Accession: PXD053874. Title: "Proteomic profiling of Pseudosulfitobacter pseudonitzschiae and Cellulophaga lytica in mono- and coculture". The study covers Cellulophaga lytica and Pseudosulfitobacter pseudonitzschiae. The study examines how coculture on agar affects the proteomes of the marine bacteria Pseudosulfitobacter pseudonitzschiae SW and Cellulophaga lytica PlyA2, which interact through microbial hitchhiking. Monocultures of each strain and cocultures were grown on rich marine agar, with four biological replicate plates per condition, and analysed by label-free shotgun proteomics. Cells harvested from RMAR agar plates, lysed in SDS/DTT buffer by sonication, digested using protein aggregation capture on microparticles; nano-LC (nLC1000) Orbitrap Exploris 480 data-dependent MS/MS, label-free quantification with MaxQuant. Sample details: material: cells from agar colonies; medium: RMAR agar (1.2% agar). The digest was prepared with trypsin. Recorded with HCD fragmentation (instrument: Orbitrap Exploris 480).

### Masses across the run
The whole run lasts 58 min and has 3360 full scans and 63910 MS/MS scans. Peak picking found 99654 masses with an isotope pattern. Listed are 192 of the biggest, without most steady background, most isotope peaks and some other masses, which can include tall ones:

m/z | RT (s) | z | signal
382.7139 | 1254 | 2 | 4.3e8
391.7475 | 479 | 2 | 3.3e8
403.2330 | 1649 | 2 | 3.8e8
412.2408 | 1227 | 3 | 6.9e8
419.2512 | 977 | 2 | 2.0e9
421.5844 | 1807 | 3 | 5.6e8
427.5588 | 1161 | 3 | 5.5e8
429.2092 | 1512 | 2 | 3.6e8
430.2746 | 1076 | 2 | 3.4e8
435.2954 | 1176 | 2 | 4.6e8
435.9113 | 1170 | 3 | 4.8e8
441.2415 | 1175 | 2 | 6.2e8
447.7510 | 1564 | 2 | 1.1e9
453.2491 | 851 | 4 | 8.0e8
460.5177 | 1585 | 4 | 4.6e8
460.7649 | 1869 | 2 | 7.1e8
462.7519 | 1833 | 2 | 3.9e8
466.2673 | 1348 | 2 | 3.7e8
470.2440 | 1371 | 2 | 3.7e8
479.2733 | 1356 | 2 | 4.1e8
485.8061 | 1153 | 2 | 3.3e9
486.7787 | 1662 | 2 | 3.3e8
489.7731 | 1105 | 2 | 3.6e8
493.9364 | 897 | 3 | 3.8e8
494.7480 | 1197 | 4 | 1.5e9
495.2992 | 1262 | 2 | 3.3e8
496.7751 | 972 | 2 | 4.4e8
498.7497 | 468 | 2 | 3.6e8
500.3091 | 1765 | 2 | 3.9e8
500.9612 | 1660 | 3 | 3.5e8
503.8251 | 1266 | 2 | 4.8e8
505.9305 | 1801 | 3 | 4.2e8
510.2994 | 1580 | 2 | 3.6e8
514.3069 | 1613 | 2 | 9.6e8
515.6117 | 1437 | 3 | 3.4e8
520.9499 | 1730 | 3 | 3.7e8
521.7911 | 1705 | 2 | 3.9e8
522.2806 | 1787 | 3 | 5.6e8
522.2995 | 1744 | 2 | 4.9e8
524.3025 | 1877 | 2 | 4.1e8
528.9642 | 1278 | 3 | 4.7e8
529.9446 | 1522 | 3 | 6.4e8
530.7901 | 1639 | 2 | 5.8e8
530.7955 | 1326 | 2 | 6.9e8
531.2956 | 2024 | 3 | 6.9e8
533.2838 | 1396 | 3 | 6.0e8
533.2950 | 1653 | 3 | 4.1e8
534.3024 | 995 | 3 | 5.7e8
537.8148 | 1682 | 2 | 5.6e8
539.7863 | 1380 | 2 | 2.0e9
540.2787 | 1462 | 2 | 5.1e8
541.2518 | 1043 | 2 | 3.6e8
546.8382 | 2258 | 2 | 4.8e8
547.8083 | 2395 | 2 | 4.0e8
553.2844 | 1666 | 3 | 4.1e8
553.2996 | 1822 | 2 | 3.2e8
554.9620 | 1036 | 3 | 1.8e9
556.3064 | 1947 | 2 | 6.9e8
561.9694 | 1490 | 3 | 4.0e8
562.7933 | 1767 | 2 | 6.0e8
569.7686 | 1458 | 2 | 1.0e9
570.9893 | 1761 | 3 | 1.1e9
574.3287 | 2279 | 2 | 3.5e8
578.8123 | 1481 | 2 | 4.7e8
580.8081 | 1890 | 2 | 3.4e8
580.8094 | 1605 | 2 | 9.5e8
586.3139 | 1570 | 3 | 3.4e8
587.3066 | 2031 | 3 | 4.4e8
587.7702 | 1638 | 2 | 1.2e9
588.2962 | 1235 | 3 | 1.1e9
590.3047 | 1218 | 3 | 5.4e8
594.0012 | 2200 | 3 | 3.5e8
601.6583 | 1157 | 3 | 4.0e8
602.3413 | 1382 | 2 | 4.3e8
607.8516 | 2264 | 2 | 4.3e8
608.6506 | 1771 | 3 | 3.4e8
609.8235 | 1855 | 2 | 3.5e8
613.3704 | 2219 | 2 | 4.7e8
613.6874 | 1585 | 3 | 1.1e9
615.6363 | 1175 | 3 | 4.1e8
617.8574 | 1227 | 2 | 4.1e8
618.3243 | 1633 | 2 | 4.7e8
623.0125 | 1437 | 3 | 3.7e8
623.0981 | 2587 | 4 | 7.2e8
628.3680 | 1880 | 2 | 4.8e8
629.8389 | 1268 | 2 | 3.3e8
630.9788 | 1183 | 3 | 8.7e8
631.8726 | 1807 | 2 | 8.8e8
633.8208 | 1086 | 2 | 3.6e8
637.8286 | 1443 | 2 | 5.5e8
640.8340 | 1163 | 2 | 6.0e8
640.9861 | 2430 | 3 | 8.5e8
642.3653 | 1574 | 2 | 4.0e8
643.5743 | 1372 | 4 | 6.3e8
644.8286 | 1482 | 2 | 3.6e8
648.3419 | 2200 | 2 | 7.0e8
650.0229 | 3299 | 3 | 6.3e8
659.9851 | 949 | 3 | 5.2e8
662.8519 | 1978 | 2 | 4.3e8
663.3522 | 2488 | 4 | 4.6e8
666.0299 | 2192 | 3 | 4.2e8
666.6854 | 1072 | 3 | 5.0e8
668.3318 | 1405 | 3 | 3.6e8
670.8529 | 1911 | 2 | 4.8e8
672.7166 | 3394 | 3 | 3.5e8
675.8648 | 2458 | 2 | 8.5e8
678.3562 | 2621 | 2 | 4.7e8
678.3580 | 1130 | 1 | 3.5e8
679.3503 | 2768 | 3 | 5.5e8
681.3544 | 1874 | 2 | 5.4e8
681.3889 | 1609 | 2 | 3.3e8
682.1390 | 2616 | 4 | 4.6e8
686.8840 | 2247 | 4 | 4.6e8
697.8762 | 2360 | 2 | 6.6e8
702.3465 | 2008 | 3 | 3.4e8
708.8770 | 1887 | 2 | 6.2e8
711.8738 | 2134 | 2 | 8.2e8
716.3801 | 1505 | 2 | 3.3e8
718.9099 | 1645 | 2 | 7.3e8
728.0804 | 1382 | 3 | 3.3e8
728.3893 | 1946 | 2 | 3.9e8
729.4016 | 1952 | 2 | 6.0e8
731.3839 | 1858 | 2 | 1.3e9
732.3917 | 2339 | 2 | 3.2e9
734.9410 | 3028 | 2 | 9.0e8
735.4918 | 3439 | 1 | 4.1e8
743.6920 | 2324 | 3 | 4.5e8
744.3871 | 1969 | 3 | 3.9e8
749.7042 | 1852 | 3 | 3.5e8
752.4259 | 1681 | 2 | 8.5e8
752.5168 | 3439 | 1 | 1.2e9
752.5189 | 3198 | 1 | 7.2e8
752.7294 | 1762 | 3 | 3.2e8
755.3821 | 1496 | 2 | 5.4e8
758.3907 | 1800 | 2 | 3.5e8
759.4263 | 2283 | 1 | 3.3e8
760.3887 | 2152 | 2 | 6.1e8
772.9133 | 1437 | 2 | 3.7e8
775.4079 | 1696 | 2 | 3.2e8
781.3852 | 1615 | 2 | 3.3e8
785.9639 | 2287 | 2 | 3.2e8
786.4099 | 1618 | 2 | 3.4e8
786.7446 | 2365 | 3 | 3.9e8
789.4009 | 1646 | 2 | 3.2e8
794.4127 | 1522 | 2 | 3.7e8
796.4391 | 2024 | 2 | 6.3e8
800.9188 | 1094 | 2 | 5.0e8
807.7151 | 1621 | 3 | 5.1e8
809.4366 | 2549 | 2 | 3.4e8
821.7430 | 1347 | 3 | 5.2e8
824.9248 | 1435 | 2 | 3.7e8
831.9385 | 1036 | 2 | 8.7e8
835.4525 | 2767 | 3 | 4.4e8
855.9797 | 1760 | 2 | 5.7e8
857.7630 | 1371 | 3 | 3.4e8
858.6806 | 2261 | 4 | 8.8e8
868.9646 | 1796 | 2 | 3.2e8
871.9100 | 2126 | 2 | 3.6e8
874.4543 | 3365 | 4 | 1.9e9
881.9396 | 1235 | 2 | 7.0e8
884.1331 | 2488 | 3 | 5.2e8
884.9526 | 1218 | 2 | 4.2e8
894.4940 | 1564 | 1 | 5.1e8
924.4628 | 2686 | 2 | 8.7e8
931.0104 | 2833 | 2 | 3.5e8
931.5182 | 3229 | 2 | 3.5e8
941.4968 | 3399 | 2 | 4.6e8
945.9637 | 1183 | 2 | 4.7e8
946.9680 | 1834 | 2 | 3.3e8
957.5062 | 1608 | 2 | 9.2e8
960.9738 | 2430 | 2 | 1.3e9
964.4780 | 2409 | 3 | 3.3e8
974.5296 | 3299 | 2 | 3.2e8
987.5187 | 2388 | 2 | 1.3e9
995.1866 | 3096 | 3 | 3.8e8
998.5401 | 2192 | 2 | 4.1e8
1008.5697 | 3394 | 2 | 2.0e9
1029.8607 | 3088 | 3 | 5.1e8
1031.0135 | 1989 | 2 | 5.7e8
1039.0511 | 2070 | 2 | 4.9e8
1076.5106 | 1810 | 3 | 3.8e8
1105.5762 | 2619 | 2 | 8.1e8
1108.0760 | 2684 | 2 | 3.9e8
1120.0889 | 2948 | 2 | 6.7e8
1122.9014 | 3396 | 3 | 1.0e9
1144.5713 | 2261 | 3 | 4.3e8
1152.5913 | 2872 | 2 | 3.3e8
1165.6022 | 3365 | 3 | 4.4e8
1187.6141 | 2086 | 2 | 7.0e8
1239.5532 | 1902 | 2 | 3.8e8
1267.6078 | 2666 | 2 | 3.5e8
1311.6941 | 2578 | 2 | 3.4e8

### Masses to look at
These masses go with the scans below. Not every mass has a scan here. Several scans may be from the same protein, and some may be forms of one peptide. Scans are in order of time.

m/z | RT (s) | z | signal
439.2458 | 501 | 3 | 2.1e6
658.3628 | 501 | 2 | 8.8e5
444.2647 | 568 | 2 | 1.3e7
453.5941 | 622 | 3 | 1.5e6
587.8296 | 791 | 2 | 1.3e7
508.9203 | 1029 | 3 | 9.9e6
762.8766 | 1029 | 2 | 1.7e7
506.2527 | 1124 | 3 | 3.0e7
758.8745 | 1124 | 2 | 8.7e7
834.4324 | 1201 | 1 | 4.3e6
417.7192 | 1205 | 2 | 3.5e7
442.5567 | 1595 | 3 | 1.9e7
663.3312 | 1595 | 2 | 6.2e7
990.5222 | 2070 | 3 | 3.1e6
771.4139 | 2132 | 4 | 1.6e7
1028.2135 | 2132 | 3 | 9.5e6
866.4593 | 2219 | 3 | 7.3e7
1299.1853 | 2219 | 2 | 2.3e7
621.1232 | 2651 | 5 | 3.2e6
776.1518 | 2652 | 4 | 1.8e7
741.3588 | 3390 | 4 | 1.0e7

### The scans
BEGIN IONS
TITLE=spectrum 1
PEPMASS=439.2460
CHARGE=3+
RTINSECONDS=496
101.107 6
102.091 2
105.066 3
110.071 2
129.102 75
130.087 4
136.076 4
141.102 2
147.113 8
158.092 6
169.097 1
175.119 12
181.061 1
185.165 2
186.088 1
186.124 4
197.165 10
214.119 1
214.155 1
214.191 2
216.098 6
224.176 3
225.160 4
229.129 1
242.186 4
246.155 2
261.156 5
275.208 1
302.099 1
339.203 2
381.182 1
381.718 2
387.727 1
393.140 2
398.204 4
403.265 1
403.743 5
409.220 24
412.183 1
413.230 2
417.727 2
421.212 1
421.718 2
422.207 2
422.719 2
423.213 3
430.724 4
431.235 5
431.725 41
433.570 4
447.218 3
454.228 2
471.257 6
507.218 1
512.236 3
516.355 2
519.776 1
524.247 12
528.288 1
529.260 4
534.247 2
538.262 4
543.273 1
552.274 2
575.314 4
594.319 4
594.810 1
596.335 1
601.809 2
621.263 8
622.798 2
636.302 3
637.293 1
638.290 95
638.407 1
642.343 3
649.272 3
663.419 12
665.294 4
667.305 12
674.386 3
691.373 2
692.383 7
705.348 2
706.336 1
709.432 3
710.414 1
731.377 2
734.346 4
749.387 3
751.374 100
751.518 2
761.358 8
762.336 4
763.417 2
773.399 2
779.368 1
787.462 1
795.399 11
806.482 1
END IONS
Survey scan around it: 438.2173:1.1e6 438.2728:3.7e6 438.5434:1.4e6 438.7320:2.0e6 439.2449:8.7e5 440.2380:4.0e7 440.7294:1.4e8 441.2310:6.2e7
Peptide: KGDEVIVKADNK (0.90)
Source protein: Dihydrolipoyl dehydrogenase (Celly_3023, F0RCV8)
Annotation: y1-H2O = 129.102, y1 = 147.113, a1 = 101.107, y2 = 261.156, b5 = 529.260, b2 = 186.124, y5 = 575.314, p-NH3+++ = 433.570, y11++ = 594.319, y1-NH3 = 130.087, y4 = 447.218, y6 = 674.386, b6 = 642.343, b5-NH3 = 512.236, y7 = 787.462, b4-H2O = 412.183, b10++ = 528.288, b2-NH3 = 169.097, b10-NH3++ = 519.776
Likely interfering peptide: KLNDYAR/2 at m/z 440.24, with y1 = 175.119, b2 = 242.186, y2 = 246.155, y3 = 409.220, b4 = 471.257, y4 = 524.247, y5 = 638.290, y6 = 751.374

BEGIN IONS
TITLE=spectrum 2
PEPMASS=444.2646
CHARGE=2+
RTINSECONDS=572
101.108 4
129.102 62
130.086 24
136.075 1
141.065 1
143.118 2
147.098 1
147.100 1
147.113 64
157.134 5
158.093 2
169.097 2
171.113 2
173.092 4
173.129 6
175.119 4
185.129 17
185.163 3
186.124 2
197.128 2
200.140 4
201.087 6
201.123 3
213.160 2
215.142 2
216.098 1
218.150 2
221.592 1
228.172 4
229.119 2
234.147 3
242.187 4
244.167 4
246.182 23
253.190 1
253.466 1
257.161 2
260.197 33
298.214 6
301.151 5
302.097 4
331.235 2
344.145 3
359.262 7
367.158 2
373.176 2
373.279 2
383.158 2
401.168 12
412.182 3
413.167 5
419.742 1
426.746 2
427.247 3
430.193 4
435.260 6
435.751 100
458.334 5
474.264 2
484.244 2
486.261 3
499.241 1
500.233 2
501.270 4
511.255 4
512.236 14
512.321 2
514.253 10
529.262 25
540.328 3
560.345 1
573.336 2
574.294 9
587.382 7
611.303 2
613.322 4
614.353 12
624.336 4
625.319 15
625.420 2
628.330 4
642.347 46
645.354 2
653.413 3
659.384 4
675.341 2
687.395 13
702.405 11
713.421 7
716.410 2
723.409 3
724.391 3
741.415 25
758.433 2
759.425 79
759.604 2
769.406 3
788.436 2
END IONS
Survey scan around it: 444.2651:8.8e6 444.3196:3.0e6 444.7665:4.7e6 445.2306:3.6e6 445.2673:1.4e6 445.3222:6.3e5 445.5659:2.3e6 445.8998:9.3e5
Against scan 1, the neutral mass is about 428.20 Da lighter. Recurring here: scan 1's b2, b5, b6 and y1. Shifted by that mass: that scan's y6 to 246.182 (y2 here), y7 to 359.262 (y3 here).
Peptide: KGDEVIVK (0.99)
Source protein: Dihydrolipoyl dehydrogenase (Celly_3023, F0RCV8)
Annotation: p-NH3++ = 435.751, y7 = 759.425, y1 = 147.113, y1-H2O = 129.102, b6 = 642.347, b5 = 529.262, b7 = 741.415, y1-NH3 = 130.086, y2 = 246.182, b6-NH3 = 625.319, b5-NH3 = 512.236, a6 = 614.353, int(GDEV) = 401.168, y6 = 702.405, a7 = 713.421, y5 = 587.382, y3 = 359.262, p-H2O++ = 435.260, b4-NH3 = 413.167, b3 = 301.151, y4 = 458.334, b5-H2O = 511.255, y2-H2O = 228.172, b4 = 430.193, a5 = 501.270, b6-H2O = 624.336, a1 = 101.108, int(GDE) = 302.097, int(EV-CO) = 201.123, int(DEV) = 344.145, b7-NH3 = 724.391, b7-H2O = 723.409, b4-H2O = 412.182, b2 = 186.124, b2-NH3 = 169.097, int(VI) = 213.160, int(EV) = 229.119

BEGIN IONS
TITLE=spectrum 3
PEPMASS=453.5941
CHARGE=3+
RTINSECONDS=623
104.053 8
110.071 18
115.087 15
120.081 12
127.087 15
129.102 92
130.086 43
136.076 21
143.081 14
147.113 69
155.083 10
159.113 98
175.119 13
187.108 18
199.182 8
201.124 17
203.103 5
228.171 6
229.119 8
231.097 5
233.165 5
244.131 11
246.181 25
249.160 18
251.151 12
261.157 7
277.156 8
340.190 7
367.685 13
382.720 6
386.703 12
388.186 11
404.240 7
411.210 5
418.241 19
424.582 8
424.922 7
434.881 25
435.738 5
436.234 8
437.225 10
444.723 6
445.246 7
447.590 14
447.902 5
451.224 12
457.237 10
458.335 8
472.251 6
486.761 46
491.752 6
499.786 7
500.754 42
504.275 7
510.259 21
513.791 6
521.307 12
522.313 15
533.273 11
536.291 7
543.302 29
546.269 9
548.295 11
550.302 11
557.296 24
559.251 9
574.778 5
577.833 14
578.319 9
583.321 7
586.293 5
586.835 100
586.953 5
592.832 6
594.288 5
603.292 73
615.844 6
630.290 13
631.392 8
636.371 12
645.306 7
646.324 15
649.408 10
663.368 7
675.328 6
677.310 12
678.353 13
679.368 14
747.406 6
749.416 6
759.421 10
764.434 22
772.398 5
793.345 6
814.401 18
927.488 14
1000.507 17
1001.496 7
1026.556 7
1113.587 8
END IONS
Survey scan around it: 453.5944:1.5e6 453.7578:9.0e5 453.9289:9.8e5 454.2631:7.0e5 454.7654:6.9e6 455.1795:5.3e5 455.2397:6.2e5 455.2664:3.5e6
Against scan 2, the neutral mass is about 471.25 Da heavier. Recurring here: that scan's y1, y2, y4 and y7. Shifted by that mass: scan 2's b3 to 772.398 (b7 here), b5 to 1000.507 (b9 here), b6 to 1113.587 (b10 here).
Peptide: SVERKGDEVIVK (0.99)
Source protein: Dihydrolipoyl dehydrogenase (Celly_3023, F0RCV8)
Annotation: y10++ = 586.835, a2 = 159.113, y1-H2O = 129.102, y1 = 147.113, y1-NH3 = 130.086, b9++ = 500.754, y2 = 246.181, b10++ = 557.296, b2 = 187.108, b9 = 1000.507, y9++ = 522.313, y10-H2O++ = 577.833, p-H2O+++ = 447.590, y11++ = 636.371, b8++ = 451.224, b7++ = 386.703, b10-H2O++ = 548.295, y7 = 759.421, y10-NH3++ = 578.319, y4 = 458.335, y11+++ = 424.582, b10 = 1113.587, b5-NH3 = 583.321, y9-NH3++ = 513.791, y2-H2O = 228.171, b9-H2O++ = 491.752, b4 = 472.251, b7 = 772.398

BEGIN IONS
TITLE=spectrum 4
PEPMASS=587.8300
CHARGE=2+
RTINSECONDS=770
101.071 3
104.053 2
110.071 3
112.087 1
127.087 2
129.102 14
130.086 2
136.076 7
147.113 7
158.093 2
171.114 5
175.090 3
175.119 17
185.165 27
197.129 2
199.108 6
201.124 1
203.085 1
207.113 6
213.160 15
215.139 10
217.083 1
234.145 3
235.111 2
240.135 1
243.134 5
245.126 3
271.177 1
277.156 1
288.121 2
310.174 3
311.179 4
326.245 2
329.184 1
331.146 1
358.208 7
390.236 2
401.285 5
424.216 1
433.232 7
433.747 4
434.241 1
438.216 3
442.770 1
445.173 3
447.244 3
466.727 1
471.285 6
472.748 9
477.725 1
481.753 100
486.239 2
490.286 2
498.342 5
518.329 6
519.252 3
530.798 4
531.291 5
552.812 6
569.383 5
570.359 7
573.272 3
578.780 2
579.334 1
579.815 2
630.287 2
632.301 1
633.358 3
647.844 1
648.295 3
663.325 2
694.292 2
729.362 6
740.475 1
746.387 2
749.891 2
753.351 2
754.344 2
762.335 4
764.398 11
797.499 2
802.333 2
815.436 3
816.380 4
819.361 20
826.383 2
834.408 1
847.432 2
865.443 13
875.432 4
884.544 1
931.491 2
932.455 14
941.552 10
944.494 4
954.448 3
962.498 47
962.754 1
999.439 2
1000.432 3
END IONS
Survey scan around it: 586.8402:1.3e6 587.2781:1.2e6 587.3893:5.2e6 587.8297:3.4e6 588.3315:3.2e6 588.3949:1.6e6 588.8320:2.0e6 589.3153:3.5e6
Peptide: IVPTMDKGVSK (0.99)
Source protein: Dihydrolipoyl dehydrogenase (Celly_3023, F0RCV8)
Annotation: y9++ = 481.753, y9 = 962.498, a2 = 185.165, b2 = 213.160, y1-H2O = 129.102, y8 = 865.443, y7 = 764.398, y9-H2O++ = 472.748, y1 = 147.113, y8++ = 433.232, y5 = 518.329, int(PT) = 199.108, y10++ = 531.291, int(PT-CO) = 171.114, y9-H2O = 944.494, y6 = 633.358, y2 = 234.145, int(PTMDK) = 573.272, int(PTMD) = 445.173, y4 = 390.236, y1-NH3 = 130.086, int(VP) = 197.129, imm(M) = 104.053, y8-H2O = 847.432, y7-H2O = 746.387, y8-H2O++ = 424.216
Likely interfering peptide: AYGSGNKPILR/2 at m/z 588.33, with y1 = 175.119, y3 = 401.285, y4 = 498.342, y6 = 740.475, y7 = 797.499, y9 = 941.552

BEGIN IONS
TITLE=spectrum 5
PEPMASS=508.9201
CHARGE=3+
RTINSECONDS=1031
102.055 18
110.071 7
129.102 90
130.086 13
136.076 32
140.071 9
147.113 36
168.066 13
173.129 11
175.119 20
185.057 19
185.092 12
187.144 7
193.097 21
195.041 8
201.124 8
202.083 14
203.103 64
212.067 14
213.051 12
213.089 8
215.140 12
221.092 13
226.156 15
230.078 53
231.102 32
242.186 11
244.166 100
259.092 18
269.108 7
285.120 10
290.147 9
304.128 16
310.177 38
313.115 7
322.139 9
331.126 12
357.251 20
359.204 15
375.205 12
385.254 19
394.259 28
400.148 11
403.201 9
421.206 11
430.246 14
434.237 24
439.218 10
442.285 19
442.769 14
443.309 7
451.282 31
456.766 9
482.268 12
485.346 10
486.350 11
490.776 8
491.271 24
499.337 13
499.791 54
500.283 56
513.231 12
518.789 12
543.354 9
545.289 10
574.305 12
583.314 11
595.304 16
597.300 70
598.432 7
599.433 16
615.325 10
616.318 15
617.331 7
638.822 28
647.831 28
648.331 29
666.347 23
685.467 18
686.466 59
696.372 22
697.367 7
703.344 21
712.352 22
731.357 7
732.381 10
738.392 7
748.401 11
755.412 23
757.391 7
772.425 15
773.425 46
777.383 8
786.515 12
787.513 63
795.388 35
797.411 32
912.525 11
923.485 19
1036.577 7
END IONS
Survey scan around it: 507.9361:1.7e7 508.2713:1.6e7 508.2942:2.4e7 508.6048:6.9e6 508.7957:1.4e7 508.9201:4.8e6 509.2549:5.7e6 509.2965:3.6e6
Peptide: TEEELKEAGVEYK (0.99)
Source protein: Dihydrolipoyl dehydrogenase (Celly_3023, F0RCV8)
Annotation: y1-H2O = 129.102, a2 = 203.103, y2 = 310.177, y1 = 147.113, y7 = 795.388, imm(Y) = 136.076, y6-H2O = 648.331, y11++ = 647.831, y11-H2O++ = 638.822, y6 = 666.347, y12++ = 712.352, y12-H2O++ = 703.344, y8 = 923.485, imm(E) = 102.055, y5 = 595.304, y1-NH3 = 130.086, y9++ = 518.789, y10-H2O++ = 574.305, y10++ = 583.314, y3-H2O = 421.206, y3 = 439.218, y7-H2O = 777.383, b2-H2O = 213.089, y9 = 1036.577

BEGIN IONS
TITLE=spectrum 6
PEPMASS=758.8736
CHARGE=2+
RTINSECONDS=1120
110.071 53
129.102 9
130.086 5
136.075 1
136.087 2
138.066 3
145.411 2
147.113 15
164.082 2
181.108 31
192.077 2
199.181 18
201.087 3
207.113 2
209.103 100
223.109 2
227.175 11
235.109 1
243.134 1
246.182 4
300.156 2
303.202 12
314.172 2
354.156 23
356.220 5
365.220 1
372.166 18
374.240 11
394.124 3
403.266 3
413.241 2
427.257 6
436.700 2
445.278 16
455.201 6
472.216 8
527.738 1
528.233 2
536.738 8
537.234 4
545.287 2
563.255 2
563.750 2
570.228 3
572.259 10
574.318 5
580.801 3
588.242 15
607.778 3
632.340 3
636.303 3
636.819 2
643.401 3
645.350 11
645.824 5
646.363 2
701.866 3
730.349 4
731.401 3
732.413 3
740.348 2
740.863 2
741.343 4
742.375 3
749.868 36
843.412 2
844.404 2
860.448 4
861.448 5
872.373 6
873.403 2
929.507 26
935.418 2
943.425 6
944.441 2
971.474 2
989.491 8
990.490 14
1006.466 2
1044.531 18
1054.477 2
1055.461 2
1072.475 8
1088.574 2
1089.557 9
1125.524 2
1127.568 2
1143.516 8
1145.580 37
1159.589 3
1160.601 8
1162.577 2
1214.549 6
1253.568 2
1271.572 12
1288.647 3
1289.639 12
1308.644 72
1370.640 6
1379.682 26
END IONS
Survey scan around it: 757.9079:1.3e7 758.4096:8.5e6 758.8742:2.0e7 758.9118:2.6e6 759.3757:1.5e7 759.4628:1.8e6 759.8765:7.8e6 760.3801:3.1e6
Peptide: HAYTDGLNAEAAGVK (0.99)
Source protein: Dihydrolipoyl dehydrogenase (Celly_3023, F0RCV8)
Annotation: b2 = 209.103, y13 = 1308.644, imm(H) = 110.071, y12 = 1145.580, p-H2O++ = 749.868, a2 = 181.108, y10 = 929.507, y14 = 1379.682, b3-H2O = 354.156, b3 = 372.166, y11 = 1044.531, y5 = 445.278, b5 = 588.242, y1 = 147.113, b13 = 1271.572, y3 = 303.202, y7 = 645.350, y4 = 374.240, b11++ = 572.259, y1-H2O = 129.102, b10 = 1072.475, b10++ = 536.738, b11 = 1143.516, b9++ = 472.216, b12 = 1214.549, b14 = 1370.640, b9 = 943.425, b4-H2O = 455.201, y1-NH3 = 130.086, y6 = 574.318, y13-H2O++ = 645.824, y2 = 246.182, int(AE) = 201.087, b12++ = 607.778, b5-H2O = 570.228, y8-NH3 = 742.375, y7-H2O++ = 314.172, int(AY-CO) = 207.113, y12-H2O = 1127.568, b8++ = 436.700, b10-NH3++ = 528.233, b11-NH3++ = 563.750, b13-H2O = 1253.568, b11-H2O++ = 563.255, int(AY) = 235.109, imm(Y) = 136.075, b10-H2O++ = 527.738
Likely interfering peptide: LIEAVEEVNDKQK/2 at m/z 757.91, with b2 = 227.175, b3 = 356.220, y3 = 403.266, b4 = 427.257, y5 = 632.340, y6 = 731.401, y7 = 860.448, y8 = 989.491, y10 = 1159.589, y11 = 1288.647

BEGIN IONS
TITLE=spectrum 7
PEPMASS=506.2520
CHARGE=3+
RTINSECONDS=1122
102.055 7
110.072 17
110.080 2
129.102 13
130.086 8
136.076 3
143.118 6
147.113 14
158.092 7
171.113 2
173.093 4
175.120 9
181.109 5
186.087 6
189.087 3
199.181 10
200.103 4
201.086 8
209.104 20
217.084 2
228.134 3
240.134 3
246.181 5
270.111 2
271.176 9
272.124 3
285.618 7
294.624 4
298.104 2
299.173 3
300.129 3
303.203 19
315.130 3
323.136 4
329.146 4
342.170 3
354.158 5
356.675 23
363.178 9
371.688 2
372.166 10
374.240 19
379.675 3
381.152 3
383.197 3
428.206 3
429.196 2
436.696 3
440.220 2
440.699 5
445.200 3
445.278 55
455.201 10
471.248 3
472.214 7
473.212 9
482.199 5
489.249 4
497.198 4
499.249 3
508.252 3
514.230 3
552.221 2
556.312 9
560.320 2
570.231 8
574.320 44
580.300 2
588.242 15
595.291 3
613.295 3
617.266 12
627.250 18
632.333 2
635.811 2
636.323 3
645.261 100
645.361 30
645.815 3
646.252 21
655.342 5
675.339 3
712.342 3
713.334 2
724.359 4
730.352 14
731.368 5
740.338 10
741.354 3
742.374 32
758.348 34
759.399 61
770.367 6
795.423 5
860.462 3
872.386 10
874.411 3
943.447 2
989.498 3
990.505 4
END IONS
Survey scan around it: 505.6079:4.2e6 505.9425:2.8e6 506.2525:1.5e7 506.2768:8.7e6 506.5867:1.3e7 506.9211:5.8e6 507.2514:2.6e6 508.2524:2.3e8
The same neutral mass as scan 6, at another charge and at about the same time. Shared peaks include scan 6's b9++, y1, y2, y3, y4, y5, y6 and y7.
Peptide: HAYTDGLNAEAAGVK (0.99)
Source protein: Dihydrolipoyl dehydrogenase (Celly_3023, F0RCV8)
Annotation: b6 = 645.261, y8 = 759.399, y5 = 445.278, y6 = 574.320, b7 = 758.348, y8-NH3 = 742.374, y7 = 645.361, b2 = 209.104, y3 = 303.203, y4 = 374.240, b6-H2O = 627.250, imm(H) = 110.072, b5 = 588.242, y1 = 147.113, a7 = 730.352, y1-H2O = 129.102, a6 = 617.266, b3 = 372.166, b7-H2O = 740.338, b8 = 872.386, b4-H2O = 455.201, y6-H2O = 556.312, b4 = 473.212, b5-H2O = 570.231, y1-NH3 = 130.086, int(AE) = 201.086, int(NA-CO) = 158.092, b5-H2O++ = 285.618, b9++ = 472.214, imm(E) = 102.055, int(NA) = 186.087, int(GL-CO) = 143.118, y2 = 246.181, b3-H2O = 354.158, a2 = 181.109, int(AE-CO) = 173.093, b5++ = 294.624, b6++ = 323.136, int(EAAG) = 329.146, int(AAG) = 200.103, int(TD-CO) = 189.087, imm(Y) = 136.076, b8++ = 436.696, int(NAE) = 315.130, b7++ = 379.675, y13-H2O++ = 645.815, int(LN) = 228.134, int(AEA) = 272.124, int(LNA) = 299.173, int(GL) = 171.113, y8-NH3++ = 371.688, int(TD) = 217.084

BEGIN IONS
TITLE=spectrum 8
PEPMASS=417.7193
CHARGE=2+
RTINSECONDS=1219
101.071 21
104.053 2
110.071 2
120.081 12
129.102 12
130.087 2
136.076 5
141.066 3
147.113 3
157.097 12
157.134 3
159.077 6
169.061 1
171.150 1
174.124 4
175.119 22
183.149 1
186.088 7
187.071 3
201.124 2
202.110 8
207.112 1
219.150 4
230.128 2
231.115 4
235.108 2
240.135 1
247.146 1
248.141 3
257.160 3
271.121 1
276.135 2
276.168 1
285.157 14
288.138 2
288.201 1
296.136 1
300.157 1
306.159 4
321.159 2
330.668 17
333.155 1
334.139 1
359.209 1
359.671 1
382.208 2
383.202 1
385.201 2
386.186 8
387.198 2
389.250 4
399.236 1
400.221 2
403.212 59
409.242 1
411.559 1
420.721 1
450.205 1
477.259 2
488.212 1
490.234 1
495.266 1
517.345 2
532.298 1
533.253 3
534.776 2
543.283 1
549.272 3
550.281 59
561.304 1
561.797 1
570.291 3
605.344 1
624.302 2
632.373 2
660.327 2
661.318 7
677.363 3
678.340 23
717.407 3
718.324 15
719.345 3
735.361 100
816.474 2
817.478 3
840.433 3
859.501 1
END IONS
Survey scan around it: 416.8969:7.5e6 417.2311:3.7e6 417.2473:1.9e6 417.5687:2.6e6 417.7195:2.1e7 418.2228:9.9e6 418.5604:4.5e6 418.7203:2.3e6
Peptide: VGQFPMR (0.99)
Source protein: Dihydrolipoyl dehydrogenase (Celly_3023, F0RCV8)
Annotation: y6 = 735.361, y3 = 403.212, y4 = 550.281, y5 = 678.340, y1 = 175.119, imm(Q) = 101.071, b3 = 285.157, imm(F) = 120.081, b2 = 157.097, a2 = 129.102, y3-NH3 = 386.186, y5-NH3 = 661.318, int(GQ) = 186.088, y2 = 306.159, y4-NH3 = 533.253, int(QF-CO) = 248.141, a3 = 257.160, imm(M) = 104.053, int(QF) = 276.135, y3-H2O = 385.201, int(GQF) = 333.155, y6-NH3++ = 359.671

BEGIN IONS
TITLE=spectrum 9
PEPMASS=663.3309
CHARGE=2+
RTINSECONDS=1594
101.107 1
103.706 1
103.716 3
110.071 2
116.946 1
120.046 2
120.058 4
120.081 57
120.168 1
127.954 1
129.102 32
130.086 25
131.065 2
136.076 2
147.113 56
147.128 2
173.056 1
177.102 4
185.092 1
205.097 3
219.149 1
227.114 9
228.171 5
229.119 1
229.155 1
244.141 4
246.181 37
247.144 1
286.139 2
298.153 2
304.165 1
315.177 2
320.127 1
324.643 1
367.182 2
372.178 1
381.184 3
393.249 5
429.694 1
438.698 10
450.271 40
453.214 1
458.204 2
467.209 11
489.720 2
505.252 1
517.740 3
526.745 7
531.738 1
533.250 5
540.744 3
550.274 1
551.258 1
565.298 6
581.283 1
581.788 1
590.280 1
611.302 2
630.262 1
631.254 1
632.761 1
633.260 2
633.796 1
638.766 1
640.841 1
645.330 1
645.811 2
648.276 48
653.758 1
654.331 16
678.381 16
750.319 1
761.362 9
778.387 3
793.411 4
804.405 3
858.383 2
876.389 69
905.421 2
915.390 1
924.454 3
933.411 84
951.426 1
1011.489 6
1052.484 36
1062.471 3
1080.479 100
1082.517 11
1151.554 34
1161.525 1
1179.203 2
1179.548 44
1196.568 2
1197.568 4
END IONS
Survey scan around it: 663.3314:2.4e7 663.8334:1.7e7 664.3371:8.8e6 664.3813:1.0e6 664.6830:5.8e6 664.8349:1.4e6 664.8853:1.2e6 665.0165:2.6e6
Peptide: SRASMDLDGFVK (0.99)
Source protein: Dihydrolipoyl dehydrogenase (Celly_3023, F0RCV8)
Annotation: b10 = 1080.479, b9 = 933.411, b8 = 876.389, imm(F) = 120.081, y1 = 147.113, b6 = 648.276, b11 = 1179.548, y4 = 450.271, y2 = 246.181, a10 = 1052.484, a11 = 1151.554, y1-H2O = 129.102, y1-NH3 = 130.086, p-H2O++ = 654.331, y6 = 678.381, y10 = 1082.517, b9++ = 467.209, b8++ = 438.698, b7 = 761.362, b2-NH3 = 227.114, y5 = 565.298, y9 = 1011.489, y2-H2O = 228.171, b5 = 533.250, y3 = 393.249, y7 = 793.411, b2 = 244.141, int(GF-CO) = 177.102, b10++ = 540.744, int(GF) = 205.097, y8 = 924.454, b7++ = 381.184, b10-H2O = 1062.471, b9-H2O++ = 458.204, b3-NH3 = 298.153, y11-NH3++ = 611.302, b3 = 315.177, int(LDG) = 286.139, b8-H2O = 858.383, a9 = 905.421, b6-H2O = 630.262, int(DGF) = 320.127, int(FV-CO) = 219.149, a5 = 505.252, int(GFV) = 304.165, b7-H2O++ = 372.178, int(FV) = 247.144, int(DL) = 229.119, y2-NH3 = 229.155, b6++ = 324.643, imm(K) = 101.107, int(DG) = 173.056, b10-H2O++ = 531.738, b11++ = 590.280, b6-NH3 = 631.254, b8-H2O++ = 429.694

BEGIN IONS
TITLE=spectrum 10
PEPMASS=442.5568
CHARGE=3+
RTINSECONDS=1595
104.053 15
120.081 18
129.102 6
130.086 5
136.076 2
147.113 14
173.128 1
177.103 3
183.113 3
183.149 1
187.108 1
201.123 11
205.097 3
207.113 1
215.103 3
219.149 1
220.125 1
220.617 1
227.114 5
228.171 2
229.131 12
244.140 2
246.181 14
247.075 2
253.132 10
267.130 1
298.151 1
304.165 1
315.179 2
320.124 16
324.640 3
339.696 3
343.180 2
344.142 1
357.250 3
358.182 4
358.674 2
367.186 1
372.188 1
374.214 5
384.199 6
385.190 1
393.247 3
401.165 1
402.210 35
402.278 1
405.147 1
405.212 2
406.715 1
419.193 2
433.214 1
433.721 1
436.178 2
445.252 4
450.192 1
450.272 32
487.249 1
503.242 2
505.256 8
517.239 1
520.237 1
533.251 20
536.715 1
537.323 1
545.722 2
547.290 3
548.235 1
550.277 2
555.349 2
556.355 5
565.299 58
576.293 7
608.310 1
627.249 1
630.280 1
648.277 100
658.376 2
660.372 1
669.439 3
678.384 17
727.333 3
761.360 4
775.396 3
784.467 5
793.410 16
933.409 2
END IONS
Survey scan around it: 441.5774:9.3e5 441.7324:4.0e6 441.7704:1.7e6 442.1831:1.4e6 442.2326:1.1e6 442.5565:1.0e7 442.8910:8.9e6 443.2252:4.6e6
The same neutral mass as scan 9, at another charge and at about the same time. Recurring here: scan 9's b9, y1, y2, y3, y4, y5, y6 and y7.
Peptide: SRASMDLDGFVK (0.99)
Source protein: Dihydrolipoyl dehydrogenase (Celly_3023, F0RCV8)
Annotation: b6 = 648.277, y5 = 565.299, b4 = 402.210, y4 = 450.272, b5 = 533.251, imm(F) = 120.081, y6 = 678.384, int(DGF) = 320.124, y7 = 793.410, imm(M) = 104.053, y2 = 246.181, y1 = 147.113, a5 = 505.256, y1-H2O = 129.102, b4-H2O = 384.199, a4 = 374.214, b2-NH3 = 227.114, y1-NH3 = 130.086, b7 = 761.360, b6++ = 324.640, int(GF) = 205.097, y3 = 393.247, y5-H2O = 547.290, y7-H2O = 775.396, y6++ = 339.696, int(GF-CO) = 177.103, b3 = 315.179, b9 = 933.409, b2 = 244.140, int(DGFV) = 419.193, y2-H2O = 228.171, int(MD) = 247.075, y6-H2O = 660.372, b5++ = 267.130, int(DLDG) = 401.165, int(GFV) = 304.165, b3-NH3 = 298.151, int(ASMD) = 405.147

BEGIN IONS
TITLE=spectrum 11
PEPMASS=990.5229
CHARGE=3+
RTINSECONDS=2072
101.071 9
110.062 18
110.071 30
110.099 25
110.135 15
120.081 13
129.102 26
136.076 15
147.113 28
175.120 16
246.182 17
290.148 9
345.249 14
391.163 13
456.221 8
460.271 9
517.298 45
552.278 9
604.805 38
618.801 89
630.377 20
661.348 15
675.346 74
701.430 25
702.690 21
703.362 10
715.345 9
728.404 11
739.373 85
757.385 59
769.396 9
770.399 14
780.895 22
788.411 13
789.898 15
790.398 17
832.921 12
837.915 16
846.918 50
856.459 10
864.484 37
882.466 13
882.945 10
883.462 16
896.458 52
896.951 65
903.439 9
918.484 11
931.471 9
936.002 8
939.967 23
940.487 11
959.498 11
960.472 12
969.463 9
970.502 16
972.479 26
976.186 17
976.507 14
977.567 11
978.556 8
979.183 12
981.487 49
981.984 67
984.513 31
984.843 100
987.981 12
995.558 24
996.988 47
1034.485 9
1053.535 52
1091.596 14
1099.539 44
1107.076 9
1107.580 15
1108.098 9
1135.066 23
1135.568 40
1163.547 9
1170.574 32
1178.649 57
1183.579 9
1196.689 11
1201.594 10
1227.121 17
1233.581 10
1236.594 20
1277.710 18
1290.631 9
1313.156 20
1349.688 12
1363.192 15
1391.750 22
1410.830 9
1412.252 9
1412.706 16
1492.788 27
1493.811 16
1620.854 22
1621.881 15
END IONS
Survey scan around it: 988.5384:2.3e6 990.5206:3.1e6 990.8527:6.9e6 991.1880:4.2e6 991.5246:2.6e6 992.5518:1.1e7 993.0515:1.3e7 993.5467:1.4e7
Peptide: TDRGLVDVNEHLQTNVSNIYAIGDVVK (0.99)
Source protein: Dihydrolipoyl dehydrogenase (Celly_3023, F0RCV8)
Annotation: p-NH3+++ = 984.843, b11++ = 618.801, b13++ = 739.373, b12++ = 675.346, b7 = 757.385, y11 = 1178.649, b16++ = 896.458, b19++ = 1053.535, b15++ = 846.918, b18++ = 996.988, y5 = 517.298, b10 = 1099.539, b20++ M+1 = 1135.568, y8 = 864.484, b21++ = 1170.574, p-H2O+++ = 984.513, imm(H) = 110.071, y1 = 147.113, y14 = 1492.788, y1-H2O = 129.102, y7 = 701.430, b17++ = 939.967, b20++ = 1135.066, b14-H2O++ = 780.895, y15 = 1620.854, y13 = 1391.750, b24++ = 1313.156, y6 = 630.377, b11 = 1236.594, y12 = 1277.710, y2 = 246.182, b14++ M+1 = 790.398, b22++ = 1227.121, b9 = 970.502, b15-H2O++ = 837.915, b14++ = 789.898, imm(Y) = 136.076, y20++ M+1 = 1107.580, y10 = 1091.596, y3 = 345.249, b18-H2O++ = 987.981, b12 = 1349.688, y25+++ = 918.484, y9 = 977.567, b8 = 856.459, y4 = 460.271, imm(Q) = 101.071, y20++ = 1107.076, y17++ = 936.002

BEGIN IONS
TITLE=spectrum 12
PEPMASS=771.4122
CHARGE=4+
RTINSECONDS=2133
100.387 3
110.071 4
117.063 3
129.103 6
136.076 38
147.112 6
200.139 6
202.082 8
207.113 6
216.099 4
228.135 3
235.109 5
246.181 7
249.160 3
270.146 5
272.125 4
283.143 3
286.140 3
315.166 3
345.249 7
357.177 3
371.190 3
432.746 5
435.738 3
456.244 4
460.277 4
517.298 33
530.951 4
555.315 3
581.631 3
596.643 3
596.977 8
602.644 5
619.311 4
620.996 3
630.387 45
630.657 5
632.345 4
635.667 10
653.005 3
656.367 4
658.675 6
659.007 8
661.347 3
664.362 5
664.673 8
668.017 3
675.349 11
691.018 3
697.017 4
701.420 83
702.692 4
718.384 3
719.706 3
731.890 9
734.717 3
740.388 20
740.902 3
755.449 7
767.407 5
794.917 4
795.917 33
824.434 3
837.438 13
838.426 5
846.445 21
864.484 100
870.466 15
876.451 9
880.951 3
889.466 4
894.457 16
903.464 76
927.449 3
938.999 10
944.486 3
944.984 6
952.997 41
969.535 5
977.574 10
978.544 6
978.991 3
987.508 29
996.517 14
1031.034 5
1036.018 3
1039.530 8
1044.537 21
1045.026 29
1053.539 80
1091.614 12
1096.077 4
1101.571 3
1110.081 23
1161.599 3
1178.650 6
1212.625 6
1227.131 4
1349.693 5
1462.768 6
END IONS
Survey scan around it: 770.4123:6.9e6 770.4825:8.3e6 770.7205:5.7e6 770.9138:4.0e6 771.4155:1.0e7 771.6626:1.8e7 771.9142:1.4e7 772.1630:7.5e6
Against scan 11, this peptide measures about 113.07 Da heavier. Shared peaks include scan 11's y4, y5, y6, y7, y8, y9, y10 and y11. Shifted by that mass, divided by the ion's charge: scan 11's b7 to 870.466 (b8 here), b8 to 969.535 (b9 here), b10 to 1212.625 (b11 here), b11 to 1349.693 (b12 here), b11++ to 675.349 (b12++ here).
Peptide: LTDRGLVDVNEHLQTNVSNIYAIGDVVK (0.99)
Source protein: Dihydrolipoyl dehydrogenase (Celly_3023, F0RCV8)
Annotation: y8 = 864.484, y7 = 701.420, b19++ = 1053.539, b16++ = 903.464, y6 = 630.387, b17++ = 952.997, imm(Y) = 136.076, b14++ = 795.917, y5 = 517.298, b19-NH3++ = 1045.026, b18-H2O++ = 987.508, b20++ = 1110.081, b15++ = 846.445, b19-H2O++ = 1044.537, b20+++ = 740.388, b16-H2O++ = 894.457, b8 = 870.466, b18++ = 996.517, b15-H2O++ = 837.438, y10 = 1091.614, b12++ = 675.349, y9 = 977.574, b17+++ = 635.667, b13++ = 731.890, int(SN) = 202.082, b18+++ = 664.673, y2 = 246.181, b7 = 755.449, y3 = 345.249, int(YA-CO) = 207.113, y1 = 147.112, int(NI-CO) = 200.139, y11 = 1178.650, b13 = 1462.768, b17-NH3++ M+1 = 944.984, y1-H2O = 129.103, b11 = 1212.625, b9 = 969.535, b16+++ = 602.644, y8++ = 432.746, int(YA) = 235.109, b12 = 1349.693, b14+++ = 530.951, int(GDV) = 272.125, b19+++ = 702.692, imm(H) = 110.071, y4 = 460.277, b22++ = 1227.131, b6 = 656.367, int(TN) = 216.099, b20-NH3++ = 1101.571, int(IGD) = 286.140, b17-NH3++ = 944.486, int(NI) = 228.135, int(TNV) = 315.166, b8++ = 435.738, int(AIGD) = 357.177, y11-NH3 = 1161.599

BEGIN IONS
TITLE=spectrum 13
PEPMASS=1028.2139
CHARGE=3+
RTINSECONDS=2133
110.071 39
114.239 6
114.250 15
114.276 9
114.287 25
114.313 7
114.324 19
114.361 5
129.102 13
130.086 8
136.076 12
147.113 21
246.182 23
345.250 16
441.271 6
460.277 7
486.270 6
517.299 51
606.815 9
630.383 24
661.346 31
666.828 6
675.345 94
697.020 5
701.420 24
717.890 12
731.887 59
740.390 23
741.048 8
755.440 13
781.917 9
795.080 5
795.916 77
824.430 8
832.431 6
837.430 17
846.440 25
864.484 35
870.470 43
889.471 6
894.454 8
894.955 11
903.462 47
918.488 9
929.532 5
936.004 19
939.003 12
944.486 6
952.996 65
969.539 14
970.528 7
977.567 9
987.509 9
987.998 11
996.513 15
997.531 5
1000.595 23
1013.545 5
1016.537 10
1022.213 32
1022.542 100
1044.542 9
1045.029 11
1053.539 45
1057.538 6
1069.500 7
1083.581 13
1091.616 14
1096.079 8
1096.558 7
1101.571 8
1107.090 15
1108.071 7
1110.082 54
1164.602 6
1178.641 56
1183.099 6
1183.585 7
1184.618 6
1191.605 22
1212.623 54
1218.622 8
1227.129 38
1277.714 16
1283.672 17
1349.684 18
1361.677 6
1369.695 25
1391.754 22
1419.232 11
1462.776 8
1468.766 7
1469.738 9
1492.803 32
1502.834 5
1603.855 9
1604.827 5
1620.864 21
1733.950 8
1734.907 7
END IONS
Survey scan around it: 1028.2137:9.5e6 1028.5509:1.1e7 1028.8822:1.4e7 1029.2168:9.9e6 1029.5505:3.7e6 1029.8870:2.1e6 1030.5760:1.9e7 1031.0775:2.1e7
Same neutral mass as scan 12, in a different charge state and at about the same time. Shared peaks include scan 12's y4, y5, y6, y7, y8, y9, y10 and y11.
Peptide: LTDRGLVDVNEHLQTNVSNIYAIGDVVK (0.99)
Source protein: Dihydrolipoyl dehydrogenase (Celly_3023, F0RCV8)
Annotation: p-NH3+++ = 1022.542, b12++ = 675.345, b14++ = 795.916, b17++ = 952.996, b13++ = 731.887, y11 = 1178.641, b20++ = 1110.082, b11 = 1212.623, y5 = 517.299, b16++ = 903.462, b19++ = 1053.539, b8 = 870.470, imm(H) = 110.071, b22++ = 1227.129, y8 = 864.484, y14 = 1492.803, p-H2O+++ = 1022.213, b25++ = 1369.695, b15++ = 846.440, y6 = 630.383, y7 = 701.420, y2 = 246.182, b21++ = 1191.605, y13 = 1391.754, y1 = 147.113, y15 = 1620.864, y17++ = 936.004, b12 = 1349.684, b23++ = 1283.672, b15-H2O++ = 837.430, y3 = 345.250, y12 = 1277.714, b18++ = 996.513, y20++ = 1107.090, b9 = 969.539, y10 = 1091.616, b7 = 755.440, b10 = 1083.581, y1-H2O = 129.102, imm(Y) = 136.076, b16-NH3++ = 894.955, b19-NH3++ = 1045.029, b18-NH3++ = 987.998, b26++ = 1419.232, y9 = 977.567, y25+++ = 918.488, b18-H2O++ = 987.509, b11++ = 606.815, b16-H2O++ = 894.454, b22-NH3++ = 1218.622, b13 = 1462.776, y1-NH3 = 130.086, y16 = 1733.950, b20-NH3++ = 1101.571, b27++ = 1468.766, y4 = 460.277, b17-NH3++ = 944.486, b21-NH3++ = 1183.099, b4 = 486.270, y21++ = 1164.602, b12-NH3++ = 666.828

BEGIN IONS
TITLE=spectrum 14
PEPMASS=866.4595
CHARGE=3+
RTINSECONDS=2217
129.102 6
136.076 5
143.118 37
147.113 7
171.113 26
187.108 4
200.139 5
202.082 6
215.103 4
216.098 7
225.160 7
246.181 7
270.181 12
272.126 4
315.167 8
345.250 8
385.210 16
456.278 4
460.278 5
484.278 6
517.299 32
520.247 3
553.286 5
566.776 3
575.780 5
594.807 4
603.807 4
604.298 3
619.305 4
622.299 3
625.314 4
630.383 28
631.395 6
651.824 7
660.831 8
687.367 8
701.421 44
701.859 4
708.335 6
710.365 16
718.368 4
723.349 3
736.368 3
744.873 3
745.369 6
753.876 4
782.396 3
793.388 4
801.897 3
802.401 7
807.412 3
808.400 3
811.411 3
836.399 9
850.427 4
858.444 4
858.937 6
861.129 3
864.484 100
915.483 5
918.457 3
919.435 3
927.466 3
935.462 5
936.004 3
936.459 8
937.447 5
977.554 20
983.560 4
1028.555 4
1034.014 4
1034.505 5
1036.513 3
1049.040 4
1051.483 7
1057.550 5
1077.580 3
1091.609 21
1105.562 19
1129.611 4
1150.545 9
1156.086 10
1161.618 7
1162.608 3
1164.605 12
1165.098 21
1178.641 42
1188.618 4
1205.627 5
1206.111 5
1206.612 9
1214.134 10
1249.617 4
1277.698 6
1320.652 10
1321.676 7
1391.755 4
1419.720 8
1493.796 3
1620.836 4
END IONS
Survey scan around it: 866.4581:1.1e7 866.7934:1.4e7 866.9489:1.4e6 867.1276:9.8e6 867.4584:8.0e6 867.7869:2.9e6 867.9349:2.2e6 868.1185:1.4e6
Relative to scan 11, the neutral mass is about 372.19 Da lighter. The peaks in common include scan 11's y6, y7, y8, y10, y11, y12, y13 and y17++. Shifted by that mass, divided by the ion's charge: that scan's b8 to 484.278 (b5 here), b13++ to 553.286 (b10++ here), b14++ to 603.807 (b11++ here), b15++ to 660.831 (b12++ here), b16++ to 710.365 (b13++ here).
Peptide: GLVDVNEHLQTNVSNIYAIGDVVK (0.99)
Source protein: Dihydrolipoyl dehydrogenase (Celly_3023, F0RCV8)
Annotation: y8 = 864.484, y7 = 701.421, y11 = 1178.641, a2 = 143.118, y5 = 517.299, y6 = 630.383, b2 = 171.113, y10 = 1091.609, y21++ M+1 = 1165.098, b10 = 1105.562, b13++ = 710.365, b4 = 385.210, y21++ = 1164.605, b3 = 270.181, b12 = 1320.652, y22++ = 1214.134, y21-NH3++ = 1156.086, b11 = 1206.612, y13-H2O++ = 687.367, b12++ = 660.831, int(TNV) = 315.167, y3 = 345.250, b13 = 1419.720, y2 = 246.181, y1 = 147.113, y11-NH3 = 1161.618, b12-H2O++ = 651.824, int(TN) = 216.098, b5 = 484.278, b16-NH3++ = 858.937, int(SN) = 202.082, y12 = 1277.698, y1-H2O = 129.102, b14-NH3++ = 745.369, y22-NH3++ = 1205.627, y4 = 460.278, y19++ = 1057.550, imm(Y) = 136.076, b10++ = 553.286, b14++ = 753.876, y19-NH3++ = 1049.040, int(GDV) = 272.126, int(VD) = 215.103, y13 = 1391.755, b16-H2O++ = 858.444, b13-NH3++ = 701.859, b11-H2O++ = 594.807, b11++ = 603.807, int(VS) = 187.108, b15-H2O++ = 801.897, b14-H2O++ = 744.873, y17++ = 936.004

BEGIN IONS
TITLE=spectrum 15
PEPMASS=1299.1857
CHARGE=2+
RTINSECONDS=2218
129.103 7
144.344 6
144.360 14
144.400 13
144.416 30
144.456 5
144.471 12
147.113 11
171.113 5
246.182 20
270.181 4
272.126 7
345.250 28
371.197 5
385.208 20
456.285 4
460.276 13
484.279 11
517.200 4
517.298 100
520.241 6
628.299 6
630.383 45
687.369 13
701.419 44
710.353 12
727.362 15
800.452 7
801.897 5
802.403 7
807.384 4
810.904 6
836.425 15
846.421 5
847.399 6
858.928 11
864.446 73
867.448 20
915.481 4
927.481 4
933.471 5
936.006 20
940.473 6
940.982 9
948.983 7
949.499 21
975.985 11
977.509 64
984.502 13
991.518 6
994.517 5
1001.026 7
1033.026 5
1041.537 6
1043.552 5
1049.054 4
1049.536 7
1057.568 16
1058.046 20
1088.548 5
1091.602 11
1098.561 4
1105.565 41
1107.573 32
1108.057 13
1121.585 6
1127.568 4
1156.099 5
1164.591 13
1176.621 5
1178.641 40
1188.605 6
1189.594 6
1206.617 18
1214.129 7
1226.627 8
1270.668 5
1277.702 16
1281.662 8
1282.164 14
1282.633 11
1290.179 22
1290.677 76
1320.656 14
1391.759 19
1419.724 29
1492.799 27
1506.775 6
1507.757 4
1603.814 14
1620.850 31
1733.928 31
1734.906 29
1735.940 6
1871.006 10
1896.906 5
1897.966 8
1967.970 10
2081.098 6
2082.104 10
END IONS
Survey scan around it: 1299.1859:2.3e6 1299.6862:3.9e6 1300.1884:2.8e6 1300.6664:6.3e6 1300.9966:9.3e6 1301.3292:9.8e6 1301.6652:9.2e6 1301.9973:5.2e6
Same neutral mass as scan 14, in a different charge state and at about the same time. Recurring here: that scan's y7, y10, y11, y12, y13, y17++, y21++ and y22++.
Peptide: GLVDVNEHLQTNVSNIYAIGDVVK (0.99)
Source protein: Dihydrolipoyl dehydrogenase (Celly_3023, F0RCV8)
Annotation: y5 = 517.298, p-NH3++ = 1290.677, b9 = 977.509, y6 = 630.383, y7 = 701.419, b10 = 1105.565, y11 = 1178.641, y16 = 1733.928, y15 = 1620.850, b13 = 1419.724, y3 = 345.250, y14 = 1492.799, p-H2O++ = 1290.179, b16++ = 867.448, y17++ = 936.006, y2 = 246.182, b4 = 385.208, y13 = 1391.759, b11 = 1206.617, y12 = 1277.702, b7 = 727.362, b12 = 1320.656, y15-NH3 = 1603.814, y4 = 460.276, y13-H2O++ = 687.369, b18++ = 984.502, y21++ = 1164.591, y10 = 1091.602, b5 = 484.279, b18-NH3++ = 975.985, y1 = 147.113, b16-NH3++ = 858.928, b19 M+1 = 2082.104, y17 = 1871.006, b18 = 1967.970, b17-NH3++ M+1 = 940.982, int(GDV) = 272.126, b17++ = 948.983, y1-H2O = 129.103, b15-H2O++ M+1 = 802.403, y22++ = 1214.129, b14 = 1506.775, b8-NH3 = 847.399, b19 = 2081.098, b15++ = 810.904, b11-H2O = 1188.605, y18-H2O++ = 991.518, b11-NH3 = 1189.594, b17-NH3++ = 940.473, y23++ = 1270.668, b15-H2O++ = 801.897, b10-NH3 = 1088.548, y21-NH3++ = 1156.099, b2 = 171.113, b8-H2O = 846.421, a5 = 456.285, y17-NH3++ = 927.481, y20-NH3++ = 1098.561, b3 = 270.181

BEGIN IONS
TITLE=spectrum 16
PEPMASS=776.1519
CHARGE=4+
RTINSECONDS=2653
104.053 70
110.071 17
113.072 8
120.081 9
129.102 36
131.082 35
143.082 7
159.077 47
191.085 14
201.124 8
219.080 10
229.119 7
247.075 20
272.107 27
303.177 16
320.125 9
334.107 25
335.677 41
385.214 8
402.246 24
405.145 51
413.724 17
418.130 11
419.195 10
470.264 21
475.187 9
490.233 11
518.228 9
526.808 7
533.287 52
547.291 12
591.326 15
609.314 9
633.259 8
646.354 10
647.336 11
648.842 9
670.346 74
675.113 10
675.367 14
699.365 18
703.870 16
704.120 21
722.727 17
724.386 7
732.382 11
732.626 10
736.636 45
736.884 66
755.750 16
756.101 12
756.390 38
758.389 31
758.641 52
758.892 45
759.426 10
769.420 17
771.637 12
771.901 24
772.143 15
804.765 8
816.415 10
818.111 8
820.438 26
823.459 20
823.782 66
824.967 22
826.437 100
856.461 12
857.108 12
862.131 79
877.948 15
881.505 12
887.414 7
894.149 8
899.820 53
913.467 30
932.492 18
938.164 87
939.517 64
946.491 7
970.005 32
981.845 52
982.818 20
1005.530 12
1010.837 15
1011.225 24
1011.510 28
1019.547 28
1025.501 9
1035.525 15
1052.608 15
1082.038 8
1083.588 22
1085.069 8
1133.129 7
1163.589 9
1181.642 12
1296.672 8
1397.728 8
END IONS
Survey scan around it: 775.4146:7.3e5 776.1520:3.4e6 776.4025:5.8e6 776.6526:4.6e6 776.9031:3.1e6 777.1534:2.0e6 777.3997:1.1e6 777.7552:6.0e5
Peptide: ASMDLDGFVKVLADKNTDEILGVHMVGAR (0.99)
Source protein: Dihydrolipoyl dehydrogenase (Celly_3023, F0RCV8)
Annotation: y8 = 826.437, y26+++ = 938.164, y24+++ = 862.131, y6 = 670.346, imm(M) = 104.053, y23+++ = 823.782, y27++++ M+1 = 736.884, y9 = 939.517, y25+++ = 899.820, y28++++ M+1 = 758.641, y27+++ = 981.845, y5 = 533.287, b4 = 405.145, b2 = 159.077, y27++++ = 736.636, y28++++ M+2 = 758.892, y6++ = 335.677, y14++ = 756.390, a2 = 131.082, y18++ = 970.005, y28++++ = 758.389, y17++ = 913.467, y19++ = 1019.547, b3-H2O = 272.107, y15++ = 820.438, int(SMD) = 334.107, y4 = 402.246, p-NH3++++ = 771.901, y20++ = 1083.588, y9++ = 470.264, y26++++ M+1 = 704.120, int(MD) = 247.075, y13++ = 699.365, y20+++ = 722.727, y7 = 769.420, y8++ = 413.724, imm(H) = 110.071, y3 = 303.177, y26++++ = 703.870, y21+++ = 755.750, y16++ = 877.948, y28+++ = 1010.837, y10 = 1052.608, y11++ = 591.326, int(SM-CO) = 191.085, y15+++ = 547.291, y11 = 1181.642, p-H2O++++ = 771.637, b24+++ = 857.108, a5 = 490.233, int(SM) = 219.080, int(DGFV) = 419.195, imm(F) = 120.081, y12++ = 648.842, y17+++ = 609.314, b11 = 1163.589, b19++ = 1025.501, int(DGF) = 320.125, int(MDLD) = 475.187, b5 = 518.228, b6 = 633.259, y13 = 1397.728, y12 = 1296.672, y22+++ = 804.765, y7++ = 385.214, int(DL-CO) = 201.124, b20++ = 1082.038, y21++ = 1133.129, int(DL) = 229.119, y10++ = 526.808

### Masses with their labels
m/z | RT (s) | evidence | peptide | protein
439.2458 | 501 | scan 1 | KGDEVIVKADNK | Dihydrolipoyl dehydrogenase (F0RCV8)
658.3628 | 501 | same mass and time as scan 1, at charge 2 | KGDEVIVKADNK | Dihydrolipoyl dehydrogenase (F0RCV8)
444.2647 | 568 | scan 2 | KGDEVIVK | Dihydrolipoyl dehydrogenase (F0RCV8)
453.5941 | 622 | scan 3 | SVERKGDEVIVK | Dihydrolipoyl dehydrogenase (F0RCV8)
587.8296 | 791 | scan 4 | IVPTMDKGVSK | Dihydrolipoyl dehydrogenase (F0RCV8)
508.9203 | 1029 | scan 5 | TEEELKEAGVEYK | Dihydrolipoyl dehydrogenase (F0RCV8)
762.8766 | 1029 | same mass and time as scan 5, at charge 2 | TEEELKEAGVEYK | Dihydrolipoyl dehydrogenase (F0RCV8)
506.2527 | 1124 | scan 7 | HAYTDGLNAEAAGVK | Dihydrolipoyl dehydrogenase (F0RCV8)
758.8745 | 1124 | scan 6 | HAYTDGLNAEAAGVK | Dihydrolipoyl dehydrogenase (F0RCV8)
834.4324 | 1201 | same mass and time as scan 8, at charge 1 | VGQFPMR | Dihydrolipoyl dehydrogenase (F0RCV8)
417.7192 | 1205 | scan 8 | VGQFPMR | Dihydrolipoyl dehydrogenase (F0RCV8)
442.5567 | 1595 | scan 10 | SRASMDLDGFVK | Dihydrolipoyl dehydrogenase (F0RCV8)
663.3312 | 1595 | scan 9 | SRASMDLDGFVK | Dihydrolipoyl dehydrogenase (F0RCV8)
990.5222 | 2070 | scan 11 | TDRGLVDVNEHLQTNVSNIYAIGDVVK | Dihydrolipoyl dehydrogenase (F0RCV8)
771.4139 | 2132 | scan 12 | LTDRGLVDVNEHLQTNVSNIYAIGDVVK | Dihydrolipoyl dehydrogenase (F0RCV8)
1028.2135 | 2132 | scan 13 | LTDRGLVDVNEHLQTNVSNIYAIGDVVK | Dihydrolipoyl dehydrogenase (F0RCV8)
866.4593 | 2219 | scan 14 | GLVDVNEHLQTNVSNIYAIGDVVK | Dihydrolipoyl dehydrogenase (F0RCV8)
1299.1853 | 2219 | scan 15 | GLVDVNEHLQTNVSNIYAIGDVVK | Dihydrolipoyl dehydrogenase (F0RCV8)
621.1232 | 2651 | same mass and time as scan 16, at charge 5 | ASMDLDGFVKVLADKNTDEILGVHMVGAR | Dihydrolipoyl dehydrogenase (F0RCV8)
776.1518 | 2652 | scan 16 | ASMDLDGFVKVLADKNTDEILGVHMVGAR | Dihydrolipoyl dehydrogenase (F0RCV8)
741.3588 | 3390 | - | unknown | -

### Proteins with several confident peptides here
- Scans 1, 2, 3, 4, 5, 6, 7, 8, 9, 10, 11, 12, 13, 14, 15 and 16: 12 peptides of Dihydrolipoyl dehydrogenase (Celly_3023, F0RCV8). These scans cover residues 230-240, 261-276, 295-337, 384-403 and 408-438 of its 488 residues.